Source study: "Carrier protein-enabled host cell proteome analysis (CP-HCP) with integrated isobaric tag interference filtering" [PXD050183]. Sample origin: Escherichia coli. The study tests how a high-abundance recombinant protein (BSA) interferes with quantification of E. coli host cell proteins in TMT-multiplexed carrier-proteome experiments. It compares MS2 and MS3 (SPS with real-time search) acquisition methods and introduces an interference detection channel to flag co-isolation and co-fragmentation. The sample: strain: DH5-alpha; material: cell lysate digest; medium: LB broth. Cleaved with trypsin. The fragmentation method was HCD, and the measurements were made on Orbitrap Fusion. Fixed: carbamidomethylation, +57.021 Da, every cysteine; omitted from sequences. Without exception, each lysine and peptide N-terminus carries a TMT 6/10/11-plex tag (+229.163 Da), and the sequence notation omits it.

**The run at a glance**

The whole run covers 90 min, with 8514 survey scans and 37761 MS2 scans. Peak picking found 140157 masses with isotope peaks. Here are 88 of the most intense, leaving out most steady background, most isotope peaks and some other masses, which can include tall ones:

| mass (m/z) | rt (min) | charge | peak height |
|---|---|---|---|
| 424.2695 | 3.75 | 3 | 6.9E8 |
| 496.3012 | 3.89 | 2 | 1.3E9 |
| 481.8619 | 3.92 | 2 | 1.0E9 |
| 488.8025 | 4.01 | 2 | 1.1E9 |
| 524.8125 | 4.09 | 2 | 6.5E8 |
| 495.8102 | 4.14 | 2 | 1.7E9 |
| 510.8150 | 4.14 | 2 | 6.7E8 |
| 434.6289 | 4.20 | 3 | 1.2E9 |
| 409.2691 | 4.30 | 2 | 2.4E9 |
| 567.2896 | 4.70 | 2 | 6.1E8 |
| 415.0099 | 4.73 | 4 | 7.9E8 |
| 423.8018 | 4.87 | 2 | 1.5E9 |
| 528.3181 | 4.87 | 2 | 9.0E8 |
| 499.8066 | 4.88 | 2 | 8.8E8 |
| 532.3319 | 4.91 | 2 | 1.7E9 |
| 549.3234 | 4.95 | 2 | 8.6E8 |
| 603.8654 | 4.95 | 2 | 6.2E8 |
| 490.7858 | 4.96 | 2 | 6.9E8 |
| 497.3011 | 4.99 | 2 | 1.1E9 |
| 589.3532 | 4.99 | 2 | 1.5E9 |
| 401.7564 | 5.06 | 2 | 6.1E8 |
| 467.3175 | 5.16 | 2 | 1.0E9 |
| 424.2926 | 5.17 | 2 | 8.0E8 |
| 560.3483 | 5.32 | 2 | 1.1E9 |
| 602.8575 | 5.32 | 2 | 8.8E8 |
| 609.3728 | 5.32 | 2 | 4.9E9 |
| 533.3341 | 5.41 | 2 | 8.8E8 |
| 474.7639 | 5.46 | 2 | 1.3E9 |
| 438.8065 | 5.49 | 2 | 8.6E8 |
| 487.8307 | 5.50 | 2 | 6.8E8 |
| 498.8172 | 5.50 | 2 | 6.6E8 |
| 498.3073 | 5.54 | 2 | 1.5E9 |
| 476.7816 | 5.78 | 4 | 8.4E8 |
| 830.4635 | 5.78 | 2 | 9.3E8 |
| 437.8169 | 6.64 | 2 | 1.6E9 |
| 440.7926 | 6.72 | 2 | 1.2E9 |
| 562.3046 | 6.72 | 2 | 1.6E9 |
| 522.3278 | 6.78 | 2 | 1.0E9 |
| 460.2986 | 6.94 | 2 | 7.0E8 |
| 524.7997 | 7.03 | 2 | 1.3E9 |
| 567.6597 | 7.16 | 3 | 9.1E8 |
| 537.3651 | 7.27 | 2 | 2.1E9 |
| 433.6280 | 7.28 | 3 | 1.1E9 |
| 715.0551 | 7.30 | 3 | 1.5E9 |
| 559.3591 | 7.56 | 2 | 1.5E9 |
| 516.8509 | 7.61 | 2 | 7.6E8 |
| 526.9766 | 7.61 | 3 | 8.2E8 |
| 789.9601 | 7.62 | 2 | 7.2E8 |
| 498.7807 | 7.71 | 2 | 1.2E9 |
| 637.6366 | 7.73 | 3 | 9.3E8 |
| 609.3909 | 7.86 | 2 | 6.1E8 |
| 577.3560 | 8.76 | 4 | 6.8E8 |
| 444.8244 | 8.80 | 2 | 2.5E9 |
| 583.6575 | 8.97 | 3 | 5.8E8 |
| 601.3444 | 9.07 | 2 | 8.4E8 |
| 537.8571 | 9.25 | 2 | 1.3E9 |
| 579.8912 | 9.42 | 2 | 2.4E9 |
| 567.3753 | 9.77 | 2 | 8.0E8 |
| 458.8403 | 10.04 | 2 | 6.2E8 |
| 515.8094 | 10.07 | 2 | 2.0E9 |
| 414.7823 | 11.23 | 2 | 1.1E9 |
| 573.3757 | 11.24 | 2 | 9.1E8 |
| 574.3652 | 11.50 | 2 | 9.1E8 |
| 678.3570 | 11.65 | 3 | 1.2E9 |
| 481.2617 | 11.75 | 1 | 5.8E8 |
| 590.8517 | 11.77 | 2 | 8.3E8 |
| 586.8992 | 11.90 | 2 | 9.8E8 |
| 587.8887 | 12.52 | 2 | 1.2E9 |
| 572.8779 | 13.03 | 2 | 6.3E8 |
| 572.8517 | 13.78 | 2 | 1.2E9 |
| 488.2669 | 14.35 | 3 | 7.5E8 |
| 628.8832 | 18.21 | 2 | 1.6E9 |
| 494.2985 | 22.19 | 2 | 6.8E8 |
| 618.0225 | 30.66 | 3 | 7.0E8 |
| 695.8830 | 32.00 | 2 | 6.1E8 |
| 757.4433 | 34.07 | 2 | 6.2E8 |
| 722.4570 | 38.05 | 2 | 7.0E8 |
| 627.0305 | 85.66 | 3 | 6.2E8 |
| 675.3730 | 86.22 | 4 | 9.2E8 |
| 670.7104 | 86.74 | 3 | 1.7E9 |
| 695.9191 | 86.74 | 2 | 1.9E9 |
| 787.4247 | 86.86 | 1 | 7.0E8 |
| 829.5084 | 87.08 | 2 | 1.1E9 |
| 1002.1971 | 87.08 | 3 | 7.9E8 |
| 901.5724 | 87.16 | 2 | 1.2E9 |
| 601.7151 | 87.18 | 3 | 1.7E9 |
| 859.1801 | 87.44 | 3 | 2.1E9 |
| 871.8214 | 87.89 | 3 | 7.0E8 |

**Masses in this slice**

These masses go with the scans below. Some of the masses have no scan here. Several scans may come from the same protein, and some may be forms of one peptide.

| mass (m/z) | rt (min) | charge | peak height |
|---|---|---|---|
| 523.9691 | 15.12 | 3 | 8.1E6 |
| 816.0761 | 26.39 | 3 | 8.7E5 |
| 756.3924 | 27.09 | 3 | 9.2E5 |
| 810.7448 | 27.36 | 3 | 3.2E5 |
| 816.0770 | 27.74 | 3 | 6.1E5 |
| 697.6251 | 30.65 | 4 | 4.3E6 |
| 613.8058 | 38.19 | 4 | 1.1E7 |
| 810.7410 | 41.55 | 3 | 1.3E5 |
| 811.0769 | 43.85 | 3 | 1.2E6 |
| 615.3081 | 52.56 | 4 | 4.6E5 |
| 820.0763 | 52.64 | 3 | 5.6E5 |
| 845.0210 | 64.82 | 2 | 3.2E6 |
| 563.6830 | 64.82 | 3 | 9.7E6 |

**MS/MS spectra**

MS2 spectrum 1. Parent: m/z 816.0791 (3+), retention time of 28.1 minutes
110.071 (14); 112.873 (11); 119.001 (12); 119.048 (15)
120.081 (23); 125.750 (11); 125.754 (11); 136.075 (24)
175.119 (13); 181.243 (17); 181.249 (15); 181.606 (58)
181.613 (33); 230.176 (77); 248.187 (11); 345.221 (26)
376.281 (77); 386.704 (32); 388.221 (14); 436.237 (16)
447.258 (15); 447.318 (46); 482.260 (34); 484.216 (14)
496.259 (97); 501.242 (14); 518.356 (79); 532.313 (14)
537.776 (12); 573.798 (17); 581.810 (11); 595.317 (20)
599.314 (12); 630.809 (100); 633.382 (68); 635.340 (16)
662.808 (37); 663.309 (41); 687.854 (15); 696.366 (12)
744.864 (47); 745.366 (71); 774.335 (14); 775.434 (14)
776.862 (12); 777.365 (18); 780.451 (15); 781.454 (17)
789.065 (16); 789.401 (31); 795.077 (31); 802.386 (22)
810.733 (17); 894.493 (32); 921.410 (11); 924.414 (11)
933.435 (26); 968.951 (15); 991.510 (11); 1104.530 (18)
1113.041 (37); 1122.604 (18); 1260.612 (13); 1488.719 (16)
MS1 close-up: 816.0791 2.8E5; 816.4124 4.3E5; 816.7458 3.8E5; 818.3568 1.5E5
Marked peaks: imm F = 120.081, imm Y = 136.075, y1 = 376.281, b4++ = 388.221, y2 = 447.318, b6++ = 496.259, y3 = 518.356, b2-NH3 = 532.313, y4 = 633.382, b9++ = 662.808, b9++ M+1 = 663.309, b4 = 775.434, b11++ = 776.862, y12-NH3++ = 777.365, y5 = 780.451, y6 = 894.493, b6 = 991.510, y8 = 1122.604, b9-CH4SO = 1260.612, b11-CH4SO = 1488.719
Peptide: YRPETDM(ox)ADLDNFDAAK
Est. probability: 0.99
Source protein: Lysine--tRNA ligase, heat inducible (lysU, P0A8N6)

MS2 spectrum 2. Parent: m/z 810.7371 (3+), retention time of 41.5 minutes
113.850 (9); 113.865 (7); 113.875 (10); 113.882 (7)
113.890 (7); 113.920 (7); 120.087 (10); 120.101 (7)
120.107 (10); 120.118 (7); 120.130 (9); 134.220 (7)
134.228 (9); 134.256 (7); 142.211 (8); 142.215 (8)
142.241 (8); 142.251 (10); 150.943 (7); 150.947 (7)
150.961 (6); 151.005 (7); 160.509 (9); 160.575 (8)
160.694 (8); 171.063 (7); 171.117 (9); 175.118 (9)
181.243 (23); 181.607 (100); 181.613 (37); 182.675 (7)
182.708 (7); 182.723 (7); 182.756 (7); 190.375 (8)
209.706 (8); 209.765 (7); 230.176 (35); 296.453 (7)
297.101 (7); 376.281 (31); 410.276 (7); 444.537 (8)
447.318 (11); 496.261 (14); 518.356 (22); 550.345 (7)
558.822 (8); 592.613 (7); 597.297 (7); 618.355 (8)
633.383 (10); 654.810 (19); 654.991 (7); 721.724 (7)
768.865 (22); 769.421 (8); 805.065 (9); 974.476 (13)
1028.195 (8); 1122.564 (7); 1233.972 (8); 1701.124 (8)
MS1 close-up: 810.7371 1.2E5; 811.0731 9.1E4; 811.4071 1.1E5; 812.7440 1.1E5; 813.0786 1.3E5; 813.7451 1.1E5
Against scan 1, this peptide measures about 16.03 Da lighter. Recurring here: that scan's b6++, y1, y2, y3 and y4. Shifted by that mass, divided by the ion's charge: that scan's b9++ to 654.810, b11++ to 768.865.
Marked peaks: y1 = 376.281, y2 = 447.318, b6++ = 496.261, y3 = 518.356, b8++ = 597.297, y4 = 633.383, b9++ = 654.810, b11++ = 768.865, precursor-NH3+++ = 805.065, b6-NH3 = 974.476, b7 = 1122.564
Peptide: YRPETDMADLDNFDAAK
Est. probability: 0.90
Source protein: Lysine--tRNA ligase, heat inducible (lysU, P0A8N6)

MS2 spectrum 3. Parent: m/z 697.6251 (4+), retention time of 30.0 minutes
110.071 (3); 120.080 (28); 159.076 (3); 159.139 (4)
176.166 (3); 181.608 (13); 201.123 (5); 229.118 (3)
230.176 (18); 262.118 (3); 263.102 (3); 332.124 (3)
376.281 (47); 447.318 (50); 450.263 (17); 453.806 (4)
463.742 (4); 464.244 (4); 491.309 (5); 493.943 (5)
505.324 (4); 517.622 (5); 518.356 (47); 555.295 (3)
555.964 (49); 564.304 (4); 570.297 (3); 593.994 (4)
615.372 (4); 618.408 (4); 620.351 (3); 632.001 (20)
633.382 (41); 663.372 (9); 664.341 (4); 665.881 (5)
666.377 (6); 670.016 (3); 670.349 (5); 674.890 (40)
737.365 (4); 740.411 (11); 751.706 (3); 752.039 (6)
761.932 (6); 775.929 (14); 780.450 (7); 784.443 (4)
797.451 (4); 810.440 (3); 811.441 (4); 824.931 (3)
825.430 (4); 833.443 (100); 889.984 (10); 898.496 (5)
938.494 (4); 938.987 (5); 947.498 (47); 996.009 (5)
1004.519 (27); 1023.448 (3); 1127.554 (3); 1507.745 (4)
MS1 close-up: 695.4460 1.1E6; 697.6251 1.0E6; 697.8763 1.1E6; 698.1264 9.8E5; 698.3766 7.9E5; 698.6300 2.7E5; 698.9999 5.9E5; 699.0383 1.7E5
Against scan 2, the neutral mass is about 357.28 Da heavier. Recurring here: that scan's y1, y2, y3 and y4. Shifted by that mass, divided by the ion's charge: scan 2's b6++ to 674.890 (b7++ here), b8++ to 775.929 (b9++ here), b9++ to 833.443 (b10++ here), b11++ to 947.498 (b12++ here).
Marked peaks: imm F = 120.080, int(DL-CO) = 201.123, int(DL) = 229.118, int(NF) = 262.118, int(FD) = 263.102, y1 = 376.281, y2 = 447.318, b7+++ = 450.263, b3++ = 453.806, b8+++ = 493.943, b9+++ = 517.622, y3 = 518.356, b10+++ = 555.964, y4-H2O = 615.372, b12+++ = 632.001, y4 = 633.382, b7-H2O++ = 665.881, b7-NH3++ = 666.377, b13+++ = 670.016, b13+++ M+1 = 670.349, b7++ = 674.890, b8++ = 740.411, b9++ = 775.929, y5 = 780.450, b10-NH3++ = 824.931, b10-NH3++ M+1 = 825.430, b10++ = 833.443, b11++ = 889.984, b12-H2O++ = 938.494, b12-NH3++ = 938.987, b12++ = 947.498, b13-NH3++ = 996.009, b13++ = 1004.519
Peptide: KYRPETDMADLDNFDAAK
Est. probability: 0.99
Source protein: Lysine--tRNA ligase, heat inducible (lysU, P0A8N6)

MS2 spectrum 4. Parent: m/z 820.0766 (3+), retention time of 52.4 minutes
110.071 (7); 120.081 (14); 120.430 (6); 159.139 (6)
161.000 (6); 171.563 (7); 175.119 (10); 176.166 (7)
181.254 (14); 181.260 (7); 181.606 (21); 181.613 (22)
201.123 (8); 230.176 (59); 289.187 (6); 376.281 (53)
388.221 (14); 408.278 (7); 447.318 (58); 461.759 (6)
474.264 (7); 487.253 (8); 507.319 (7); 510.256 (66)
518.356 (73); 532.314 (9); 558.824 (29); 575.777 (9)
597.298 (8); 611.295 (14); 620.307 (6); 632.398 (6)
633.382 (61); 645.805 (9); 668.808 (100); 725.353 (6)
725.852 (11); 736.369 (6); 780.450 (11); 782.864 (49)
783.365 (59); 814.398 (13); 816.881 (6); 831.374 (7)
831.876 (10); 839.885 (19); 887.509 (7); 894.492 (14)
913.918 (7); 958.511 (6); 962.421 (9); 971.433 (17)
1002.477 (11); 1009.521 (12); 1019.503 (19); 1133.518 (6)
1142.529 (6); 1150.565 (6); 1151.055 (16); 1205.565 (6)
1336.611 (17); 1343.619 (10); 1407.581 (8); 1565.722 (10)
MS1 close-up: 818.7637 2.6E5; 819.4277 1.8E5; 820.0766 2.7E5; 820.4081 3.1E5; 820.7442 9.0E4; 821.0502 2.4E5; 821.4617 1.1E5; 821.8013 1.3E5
Relative to scan 2, this peptide measures about 28.02 Da heavier. Recurring here: scan 2's y1, y2, y3 and y4. Shifted by that mass, divided by the ion's charge: scan 2's b8++ to 611.295, b9++ to 668.808, b11++ to 782.864.
Marked peaks: imm F = 120.081, y1 = 376.281, b4++ = 388.221, y2 = 447.318, b6++ = 510.256, y3 = 518.356, b2-NH3 = 532.314, b7++ = 575.777, b8++ = 611.295, y4 = 633.382, b9++ = 668.808, b10++ = 725.353, b10++ M+1 = 725.852, y5 = 780.450, b11++ = 782.864, b11++ M+1 = 783.365, precursor-NH3+++ = 814.398, b12-NH3++ = 831.374, b12-NH3++ M+1 = 831.876, b12++ = 839.885, y6 = 894.492, b14-NH3++ = 962.421, b6-NH3 = 1002.477, y7 = 1009.521, b6 = 1019.503, b7-NH3 = 1133.518, b9 = 1336.611
Peptide: YRPET(fo)DMADLDNFDAAK
Est. probability: 0.90
Source protein: Lysine--tRNA ligase, heat inducible (lysU, P0A8N6)

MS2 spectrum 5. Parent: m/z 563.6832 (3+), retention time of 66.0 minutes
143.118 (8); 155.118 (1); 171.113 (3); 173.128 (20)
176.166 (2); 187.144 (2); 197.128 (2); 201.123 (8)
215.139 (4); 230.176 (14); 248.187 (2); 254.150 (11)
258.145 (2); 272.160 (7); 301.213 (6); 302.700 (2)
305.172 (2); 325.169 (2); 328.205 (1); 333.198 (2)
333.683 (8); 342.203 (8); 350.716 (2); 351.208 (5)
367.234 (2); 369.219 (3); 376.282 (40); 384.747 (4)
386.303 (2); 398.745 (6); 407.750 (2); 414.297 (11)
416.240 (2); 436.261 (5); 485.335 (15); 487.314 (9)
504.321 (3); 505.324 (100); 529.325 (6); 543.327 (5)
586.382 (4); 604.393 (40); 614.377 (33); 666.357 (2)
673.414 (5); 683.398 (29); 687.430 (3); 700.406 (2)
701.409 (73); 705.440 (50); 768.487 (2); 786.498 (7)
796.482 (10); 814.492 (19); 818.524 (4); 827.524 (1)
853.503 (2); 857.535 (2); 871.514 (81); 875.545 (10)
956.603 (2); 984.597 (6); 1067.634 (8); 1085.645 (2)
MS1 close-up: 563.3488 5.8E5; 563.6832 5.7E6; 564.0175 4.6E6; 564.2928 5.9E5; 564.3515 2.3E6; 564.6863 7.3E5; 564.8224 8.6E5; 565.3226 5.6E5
Marked peaks: int(IG-CO) = 143.118, int(IG) = 171.113, int(SI-CO) = 173.128, int(IT-CO) = 187.144, int(IT-H2O) = 197.128, int(SI) = 201.123, int(IT) = 215.139, int(GIT-H2O) = 254.150, int(SIG) = 258.145, int(GIT) = 272.160, b1 = 301.213, y3++ = 302.700, y1 = 376.282, a2 = 386.303, b2 = 414.297, b3 = 485.335, y2-H2O = 487.314, y2 = 505.324, y8-H2O++ = 529.325, y3-H2O = 586.382, y3 = 604.393, b4 = 614.377, a5 = 673.414, b5-H2O = 683.398, y4-H2O = 687.430, b5 = 701.409, y4 = 705.440, a6 = 786.498, b6-H2O = 796.482, b6 = 814.492, y5 = 818.524, b7-H2O = 853.503, y6-H2O = 857.535, b7 = 871.514, y6 = 875.545, a8 = 956.603, b8 = 984.597, b9-H2O = 1067.634, b9 = 1085.645
Peptide: ALAESIGITVEK
Est. probability: 0.99
Source protein: Lysine--tRNA ligase, heat inducible (lysU, P0A8N6)

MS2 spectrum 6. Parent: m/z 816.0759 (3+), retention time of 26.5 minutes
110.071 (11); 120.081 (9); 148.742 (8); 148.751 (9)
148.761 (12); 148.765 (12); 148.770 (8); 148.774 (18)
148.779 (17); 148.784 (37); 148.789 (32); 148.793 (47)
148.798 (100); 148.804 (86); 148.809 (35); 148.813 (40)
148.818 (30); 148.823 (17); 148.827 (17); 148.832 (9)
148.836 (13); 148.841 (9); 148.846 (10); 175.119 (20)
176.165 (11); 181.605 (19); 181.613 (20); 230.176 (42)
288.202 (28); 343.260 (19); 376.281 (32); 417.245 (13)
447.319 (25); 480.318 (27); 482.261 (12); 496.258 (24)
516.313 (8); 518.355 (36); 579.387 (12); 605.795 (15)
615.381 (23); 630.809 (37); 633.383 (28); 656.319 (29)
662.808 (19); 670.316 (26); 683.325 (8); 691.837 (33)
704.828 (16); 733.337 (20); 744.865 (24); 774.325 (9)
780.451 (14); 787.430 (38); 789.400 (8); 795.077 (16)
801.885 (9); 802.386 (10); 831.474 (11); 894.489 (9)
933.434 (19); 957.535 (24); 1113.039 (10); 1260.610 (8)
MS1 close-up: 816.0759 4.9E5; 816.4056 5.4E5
The same precursor as scan 1, but 2 min earlier. Shared peaks include that scan's b6++, b9++, y1, y2, y3, y4, y5 and y6.
Marked peaks: imm F = 120.081, y1 = 376.281, y2 = 447.319, b6++ = 496.258, y3 = 518.355, y4-H2O = 615.381, y4 = 633.383, b9++ = 662.808, y5 = 780.451, y6 = 894.489, b9-CH4SO = 1260.610
Peptide: YRPETDM(ox)ADLDNFDAAK
Est. probability: 0.90
Source protein: Lysine--tRNA ligase, heat inducible (lysU, P0A8N6)

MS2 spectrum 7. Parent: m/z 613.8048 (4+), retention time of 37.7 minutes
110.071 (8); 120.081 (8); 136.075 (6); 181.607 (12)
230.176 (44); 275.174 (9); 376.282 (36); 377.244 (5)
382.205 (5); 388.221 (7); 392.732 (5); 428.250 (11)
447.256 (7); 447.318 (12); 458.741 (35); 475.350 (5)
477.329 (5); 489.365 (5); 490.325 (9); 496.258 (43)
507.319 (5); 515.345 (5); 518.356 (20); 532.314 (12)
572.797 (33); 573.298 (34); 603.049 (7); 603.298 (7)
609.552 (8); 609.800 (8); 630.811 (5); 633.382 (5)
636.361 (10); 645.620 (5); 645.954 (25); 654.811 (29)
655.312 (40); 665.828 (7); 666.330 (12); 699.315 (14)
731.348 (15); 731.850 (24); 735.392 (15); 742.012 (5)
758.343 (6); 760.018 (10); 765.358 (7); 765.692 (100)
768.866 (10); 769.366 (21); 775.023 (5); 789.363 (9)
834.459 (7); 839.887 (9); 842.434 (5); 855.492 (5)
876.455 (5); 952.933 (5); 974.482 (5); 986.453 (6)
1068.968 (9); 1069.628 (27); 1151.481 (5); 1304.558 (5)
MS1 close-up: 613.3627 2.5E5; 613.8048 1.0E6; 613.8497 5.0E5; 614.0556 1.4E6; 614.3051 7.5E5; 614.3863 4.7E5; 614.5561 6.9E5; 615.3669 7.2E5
Marked peaks: no ion series assigned
Peptide: no reliable match

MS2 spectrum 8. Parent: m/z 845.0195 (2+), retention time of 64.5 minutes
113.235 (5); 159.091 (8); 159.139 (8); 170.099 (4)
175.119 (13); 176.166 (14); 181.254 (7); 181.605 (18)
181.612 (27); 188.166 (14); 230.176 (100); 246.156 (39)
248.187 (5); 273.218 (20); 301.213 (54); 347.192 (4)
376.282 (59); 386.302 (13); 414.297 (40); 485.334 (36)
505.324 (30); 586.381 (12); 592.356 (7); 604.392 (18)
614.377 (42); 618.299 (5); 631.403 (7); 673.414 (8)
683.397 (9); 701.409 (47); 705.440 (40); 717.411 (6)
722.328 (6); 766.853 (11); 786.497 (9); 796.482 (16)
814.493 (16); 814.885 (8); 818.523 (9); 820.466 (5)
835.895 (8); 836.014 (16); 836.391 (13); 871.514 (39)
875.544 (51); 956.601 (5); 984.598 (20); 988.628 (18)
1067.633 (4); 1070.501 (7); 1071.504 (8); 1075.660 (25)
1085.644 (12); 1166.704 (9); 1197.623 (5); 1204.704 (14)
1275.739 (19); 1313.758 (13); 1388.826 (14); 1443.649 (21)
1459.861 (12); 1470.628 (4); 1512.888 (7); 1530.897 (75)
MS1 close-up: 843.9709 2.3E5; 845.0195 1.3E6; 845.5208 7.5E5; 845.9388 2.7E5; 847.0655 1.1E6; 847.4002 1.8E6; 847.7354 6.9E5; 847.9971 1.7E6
Same neutral mass as scan 5, in a different charge state, but 2 min earlier. Recurring here: scan 5's b8, b9, y1, y2, y3, y4, y5 and y6.
Marked peaks: a1 = 273.218, b1 = 301.213, y1 = 376.282, a2 = 386.302, b2 = 414.297, b3 = 485.334, y2 = 505.324, y3-H2O = 586.381, y3 = 604.392, b4 = 614.377, a5 = 673.414, b5-H2O = 683.397, b5 = 701.409, y4 = 705.440, a6 = 786.497, b6-H2O = 796.482, b6 = 814.493, y5 = 818.523, precursor-H2O++ = 836.014, b7 = 871.514, y6 = 875.544, a8 = 956.601, b8 = 984.598, y7 = 988.628, b9-H2O = 1067.633, y8 = 1075.660, b9 = 1085.644, b10-H2O = 1166.704, y9 = 1204.704, y10 = 1275.739, b11 = 1313.758, y11 = 1388.826
Peptide: ALAESIGITVEK
Est. probability: 0.99
Source protein: Lysine--tRNA ligase, heat inducible (lysU, P0A8N6)

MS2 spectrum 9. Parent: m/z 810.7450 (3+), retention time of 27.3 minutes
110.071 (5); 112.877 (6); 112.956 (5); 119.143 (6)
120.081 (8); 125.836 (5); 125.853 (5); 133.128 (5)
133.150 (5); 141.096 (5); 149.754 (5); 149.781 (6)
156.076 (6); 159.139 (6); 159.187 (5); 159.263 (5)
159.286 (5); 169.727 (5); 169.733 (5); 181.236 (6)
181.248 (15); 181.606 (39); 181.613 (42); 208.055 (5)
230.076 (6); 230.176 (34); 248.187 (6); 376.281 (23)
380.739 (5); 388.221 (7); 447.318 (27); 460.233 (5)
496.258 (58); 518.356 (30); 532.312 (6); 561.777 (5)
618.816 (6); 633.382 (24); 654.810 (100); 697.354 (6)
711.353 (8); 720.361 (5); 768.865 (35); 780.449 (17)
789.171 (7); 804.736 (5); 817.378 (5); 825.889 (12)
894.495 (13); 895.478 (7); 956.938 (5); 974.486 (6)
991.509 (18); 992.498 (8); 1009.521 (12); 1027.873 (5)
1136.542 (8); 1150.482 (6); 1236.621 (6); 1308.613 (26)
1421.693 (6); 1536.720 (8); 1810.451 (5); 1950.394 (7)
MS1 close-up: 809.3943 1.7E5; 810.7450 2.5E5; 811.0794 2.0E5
The same precursor as scan 2, but 14 min earlier. Recurring here: scan 2's b6++, b9++, b11++, y1, y2, y3 and y4.
Marked peaks: imm F = 120.081, int(DN) = 230.076, y1 = 376.281, b4++ = 388.221, y2 = 447.318, b6++ = 496.258, y3 = 518.356, b2-NH3 = 532.312, b7++ = 561.777, y4 = 633.382, b9++ = 654.810, b10++ = 711.353, y11++ = 720.361, b11++ = 768.865, y5 = 780.449, precursor-H2O+++ = 804.736, b12-NH3++ = 817.378, b12++ = 825.889, y6 = 894.495, b14++ = 956.938, b6-NH3 = 974.486, b6 = 991.509, y7-NH3 = 992.498, y7 = 1009.521, b9 = 1308.613, b10 = 1421.693, b11 = 1536.720
Peptide: YRPETDMADLDNFDAAK
Est. probability: 0.99
Source protein: Lysine--tRNA ligase, heat inducible (lysU, P0A8N6)

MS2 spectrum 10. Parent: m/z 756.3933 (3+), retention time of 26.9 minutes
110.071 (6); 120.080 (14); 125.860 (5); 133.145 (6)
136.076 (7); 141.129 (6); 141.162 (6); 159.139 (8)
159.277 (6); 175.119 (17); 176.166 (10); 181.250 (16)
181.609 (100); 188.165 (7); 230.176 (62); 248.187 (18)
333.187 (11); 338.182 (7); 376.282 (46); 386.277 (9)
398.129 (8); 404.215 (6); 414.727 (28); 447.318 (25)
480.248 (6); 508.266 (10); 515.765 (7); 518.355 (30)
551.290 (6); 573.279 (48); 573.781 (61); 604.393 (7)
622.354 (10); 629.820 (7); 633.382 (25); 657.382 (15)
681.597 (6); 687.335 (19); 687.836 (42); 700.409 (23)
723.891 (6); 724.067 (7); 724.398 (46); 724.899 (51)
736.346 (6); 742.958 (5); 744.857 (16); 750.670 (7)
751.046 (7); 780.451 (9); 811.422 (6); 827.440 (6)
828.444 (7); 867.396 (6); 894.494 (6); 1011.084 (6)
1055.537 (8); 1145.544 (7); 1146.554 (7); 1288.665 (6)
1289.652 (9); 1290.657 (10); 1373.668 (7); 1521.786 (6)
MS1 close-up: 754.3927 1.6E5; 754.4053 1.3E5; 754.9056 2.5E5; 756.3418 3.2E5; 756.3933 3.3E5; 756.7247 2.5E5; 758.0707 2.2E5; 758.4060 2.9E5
Against scan 2, the neutral mass is about 163.03 Da lighter. Shared peaks include that scan's y1, y2, y3 and y4. Shifted by that mass, divided by the ion's charge: scan 2's b11++ to 687.335 (b10++ here).
Marked peaks: imm F = 120.080, y1 = 376.282, b1 = 386.277, b5++ = 414.727, y2 = 447.318, b6++ = 480.248, b7++ = 515.765, y3 = 518.355, b8++ = 573.279, b8++ M+1 = 573.781, b9++ = 629.820, y4 = 633.382, b10++ = 687.335, y5 = 780.451, b5-NH3 = 811.422, b5 = 828.444, y6 = 894.494, b8 = 1145.544, b8 M+1 = 1146.554, y10-H2O = 1290.657, b10 = 1373.668
Peptide: RPETDMADLDNFDAAK
Est. probability: 0.99
Source protein: Lysine--tRNA ligase, heat inducible (lysU, P0A8N6)

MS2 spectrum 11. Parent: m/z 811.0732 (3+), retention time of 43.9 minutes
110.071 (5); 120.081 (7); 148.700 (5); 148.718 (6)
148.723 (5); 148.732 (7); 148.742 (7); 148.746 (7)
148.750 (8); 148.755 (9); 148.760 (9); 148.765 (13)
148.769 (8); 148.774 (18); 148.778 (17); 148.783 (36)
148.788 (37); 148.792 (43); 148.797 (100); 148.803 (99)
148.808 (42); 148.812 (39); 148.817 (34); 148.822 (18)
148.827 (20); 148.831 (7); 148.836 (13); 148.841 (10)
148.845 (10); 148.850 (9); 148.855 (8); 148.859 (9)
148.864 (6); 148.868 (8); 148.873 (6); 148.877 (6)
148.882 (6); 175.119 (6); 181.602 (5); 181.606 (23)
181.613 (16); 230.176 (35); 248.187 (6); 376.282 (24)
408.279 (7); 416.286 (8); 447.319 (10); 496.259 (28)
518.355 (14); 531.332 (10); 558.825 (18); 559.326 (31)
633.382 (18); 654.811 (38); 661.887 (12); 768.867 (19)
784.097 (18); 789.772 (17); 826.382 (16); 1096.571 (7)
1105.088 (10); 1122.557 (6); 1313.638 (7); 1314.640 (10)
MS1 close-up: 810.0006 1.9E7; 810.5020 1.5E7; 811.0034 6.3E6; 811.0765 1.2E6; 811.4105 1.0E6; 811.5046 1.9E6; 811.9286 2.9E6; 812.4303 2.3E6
Relative to scan 9, the neutral mass is about 0.98 Da heavier. Recurring here: that scan's b6++, b9++, b11++, y1, y2, y3 and y4. Shifted by that mass, divided by the ion's charge: that scan's b12++ to 826.382.
Marked peaks: imm F = 120.081, y1 = 376.282, y2 = 447.319, b6++ = 496.259, y3 = 518.355, b2-H2O = 531.332, y4 = 633.382, b9++ = 654.811, b11++ = 768.867, b12++ = 826.382, b7 = 1122.557
Peptide: YRPETDMADLDN(deam)FDAAK
Est. probability: 0.90
Next best: YRPETDMADLDNFDAAK as its M+1 isotope 0.05
Deamidation and a 13C precursor both add about 1 Da.
Source protein: Lysine--tRNA ligase, heat inducible (lysU, P0A8N6)

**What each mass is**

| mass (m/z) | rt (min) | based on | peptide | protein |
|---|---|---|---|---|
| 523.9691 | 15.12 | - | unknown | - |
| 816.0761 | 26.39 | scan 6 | YRPETDM(ox)ADLDNFDAAK | lysU |
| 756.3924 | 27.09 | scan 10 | RPETDMADLDNFDAAK | lysU |
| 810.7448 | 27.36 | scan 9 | YRPETDMADLDNFDAAK | lysU |
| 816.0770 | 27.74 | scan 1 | YRPETDM(ox)ADLDNFDAAK | lysU |
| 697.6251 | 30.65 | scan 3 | KYRPETDMADLDNFDAAK | lysU |
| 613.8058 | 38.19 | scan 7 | unknown | - |
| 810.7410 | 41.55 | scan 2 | YRPETDMADLDNFDAAK | lysU |
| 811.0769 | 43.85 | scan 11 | YRPETDMADLDN(deam)FDAAK | lysU |
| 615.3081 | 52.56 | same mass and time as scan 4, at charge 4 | YRPET(fo)DMADLDNFDAAK | lysU |
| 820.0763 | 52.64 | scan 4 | YRPET(fo)DMADLDNFDAAK | lysU |
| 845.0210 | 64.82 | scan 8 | ALAESIGITVEK | lysU |
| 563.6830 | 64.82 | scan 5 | ALAESIGITVEK | lysU |

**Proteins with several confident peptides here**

- Scans 1, 2, 3, 4, 5, 6, 8, 9, 10 and 11: 4 peptides of Lysine--tRNA ligase, heat inducible (lysU, P0A8N6). These scans cover residues 335-364 of its 505 residues.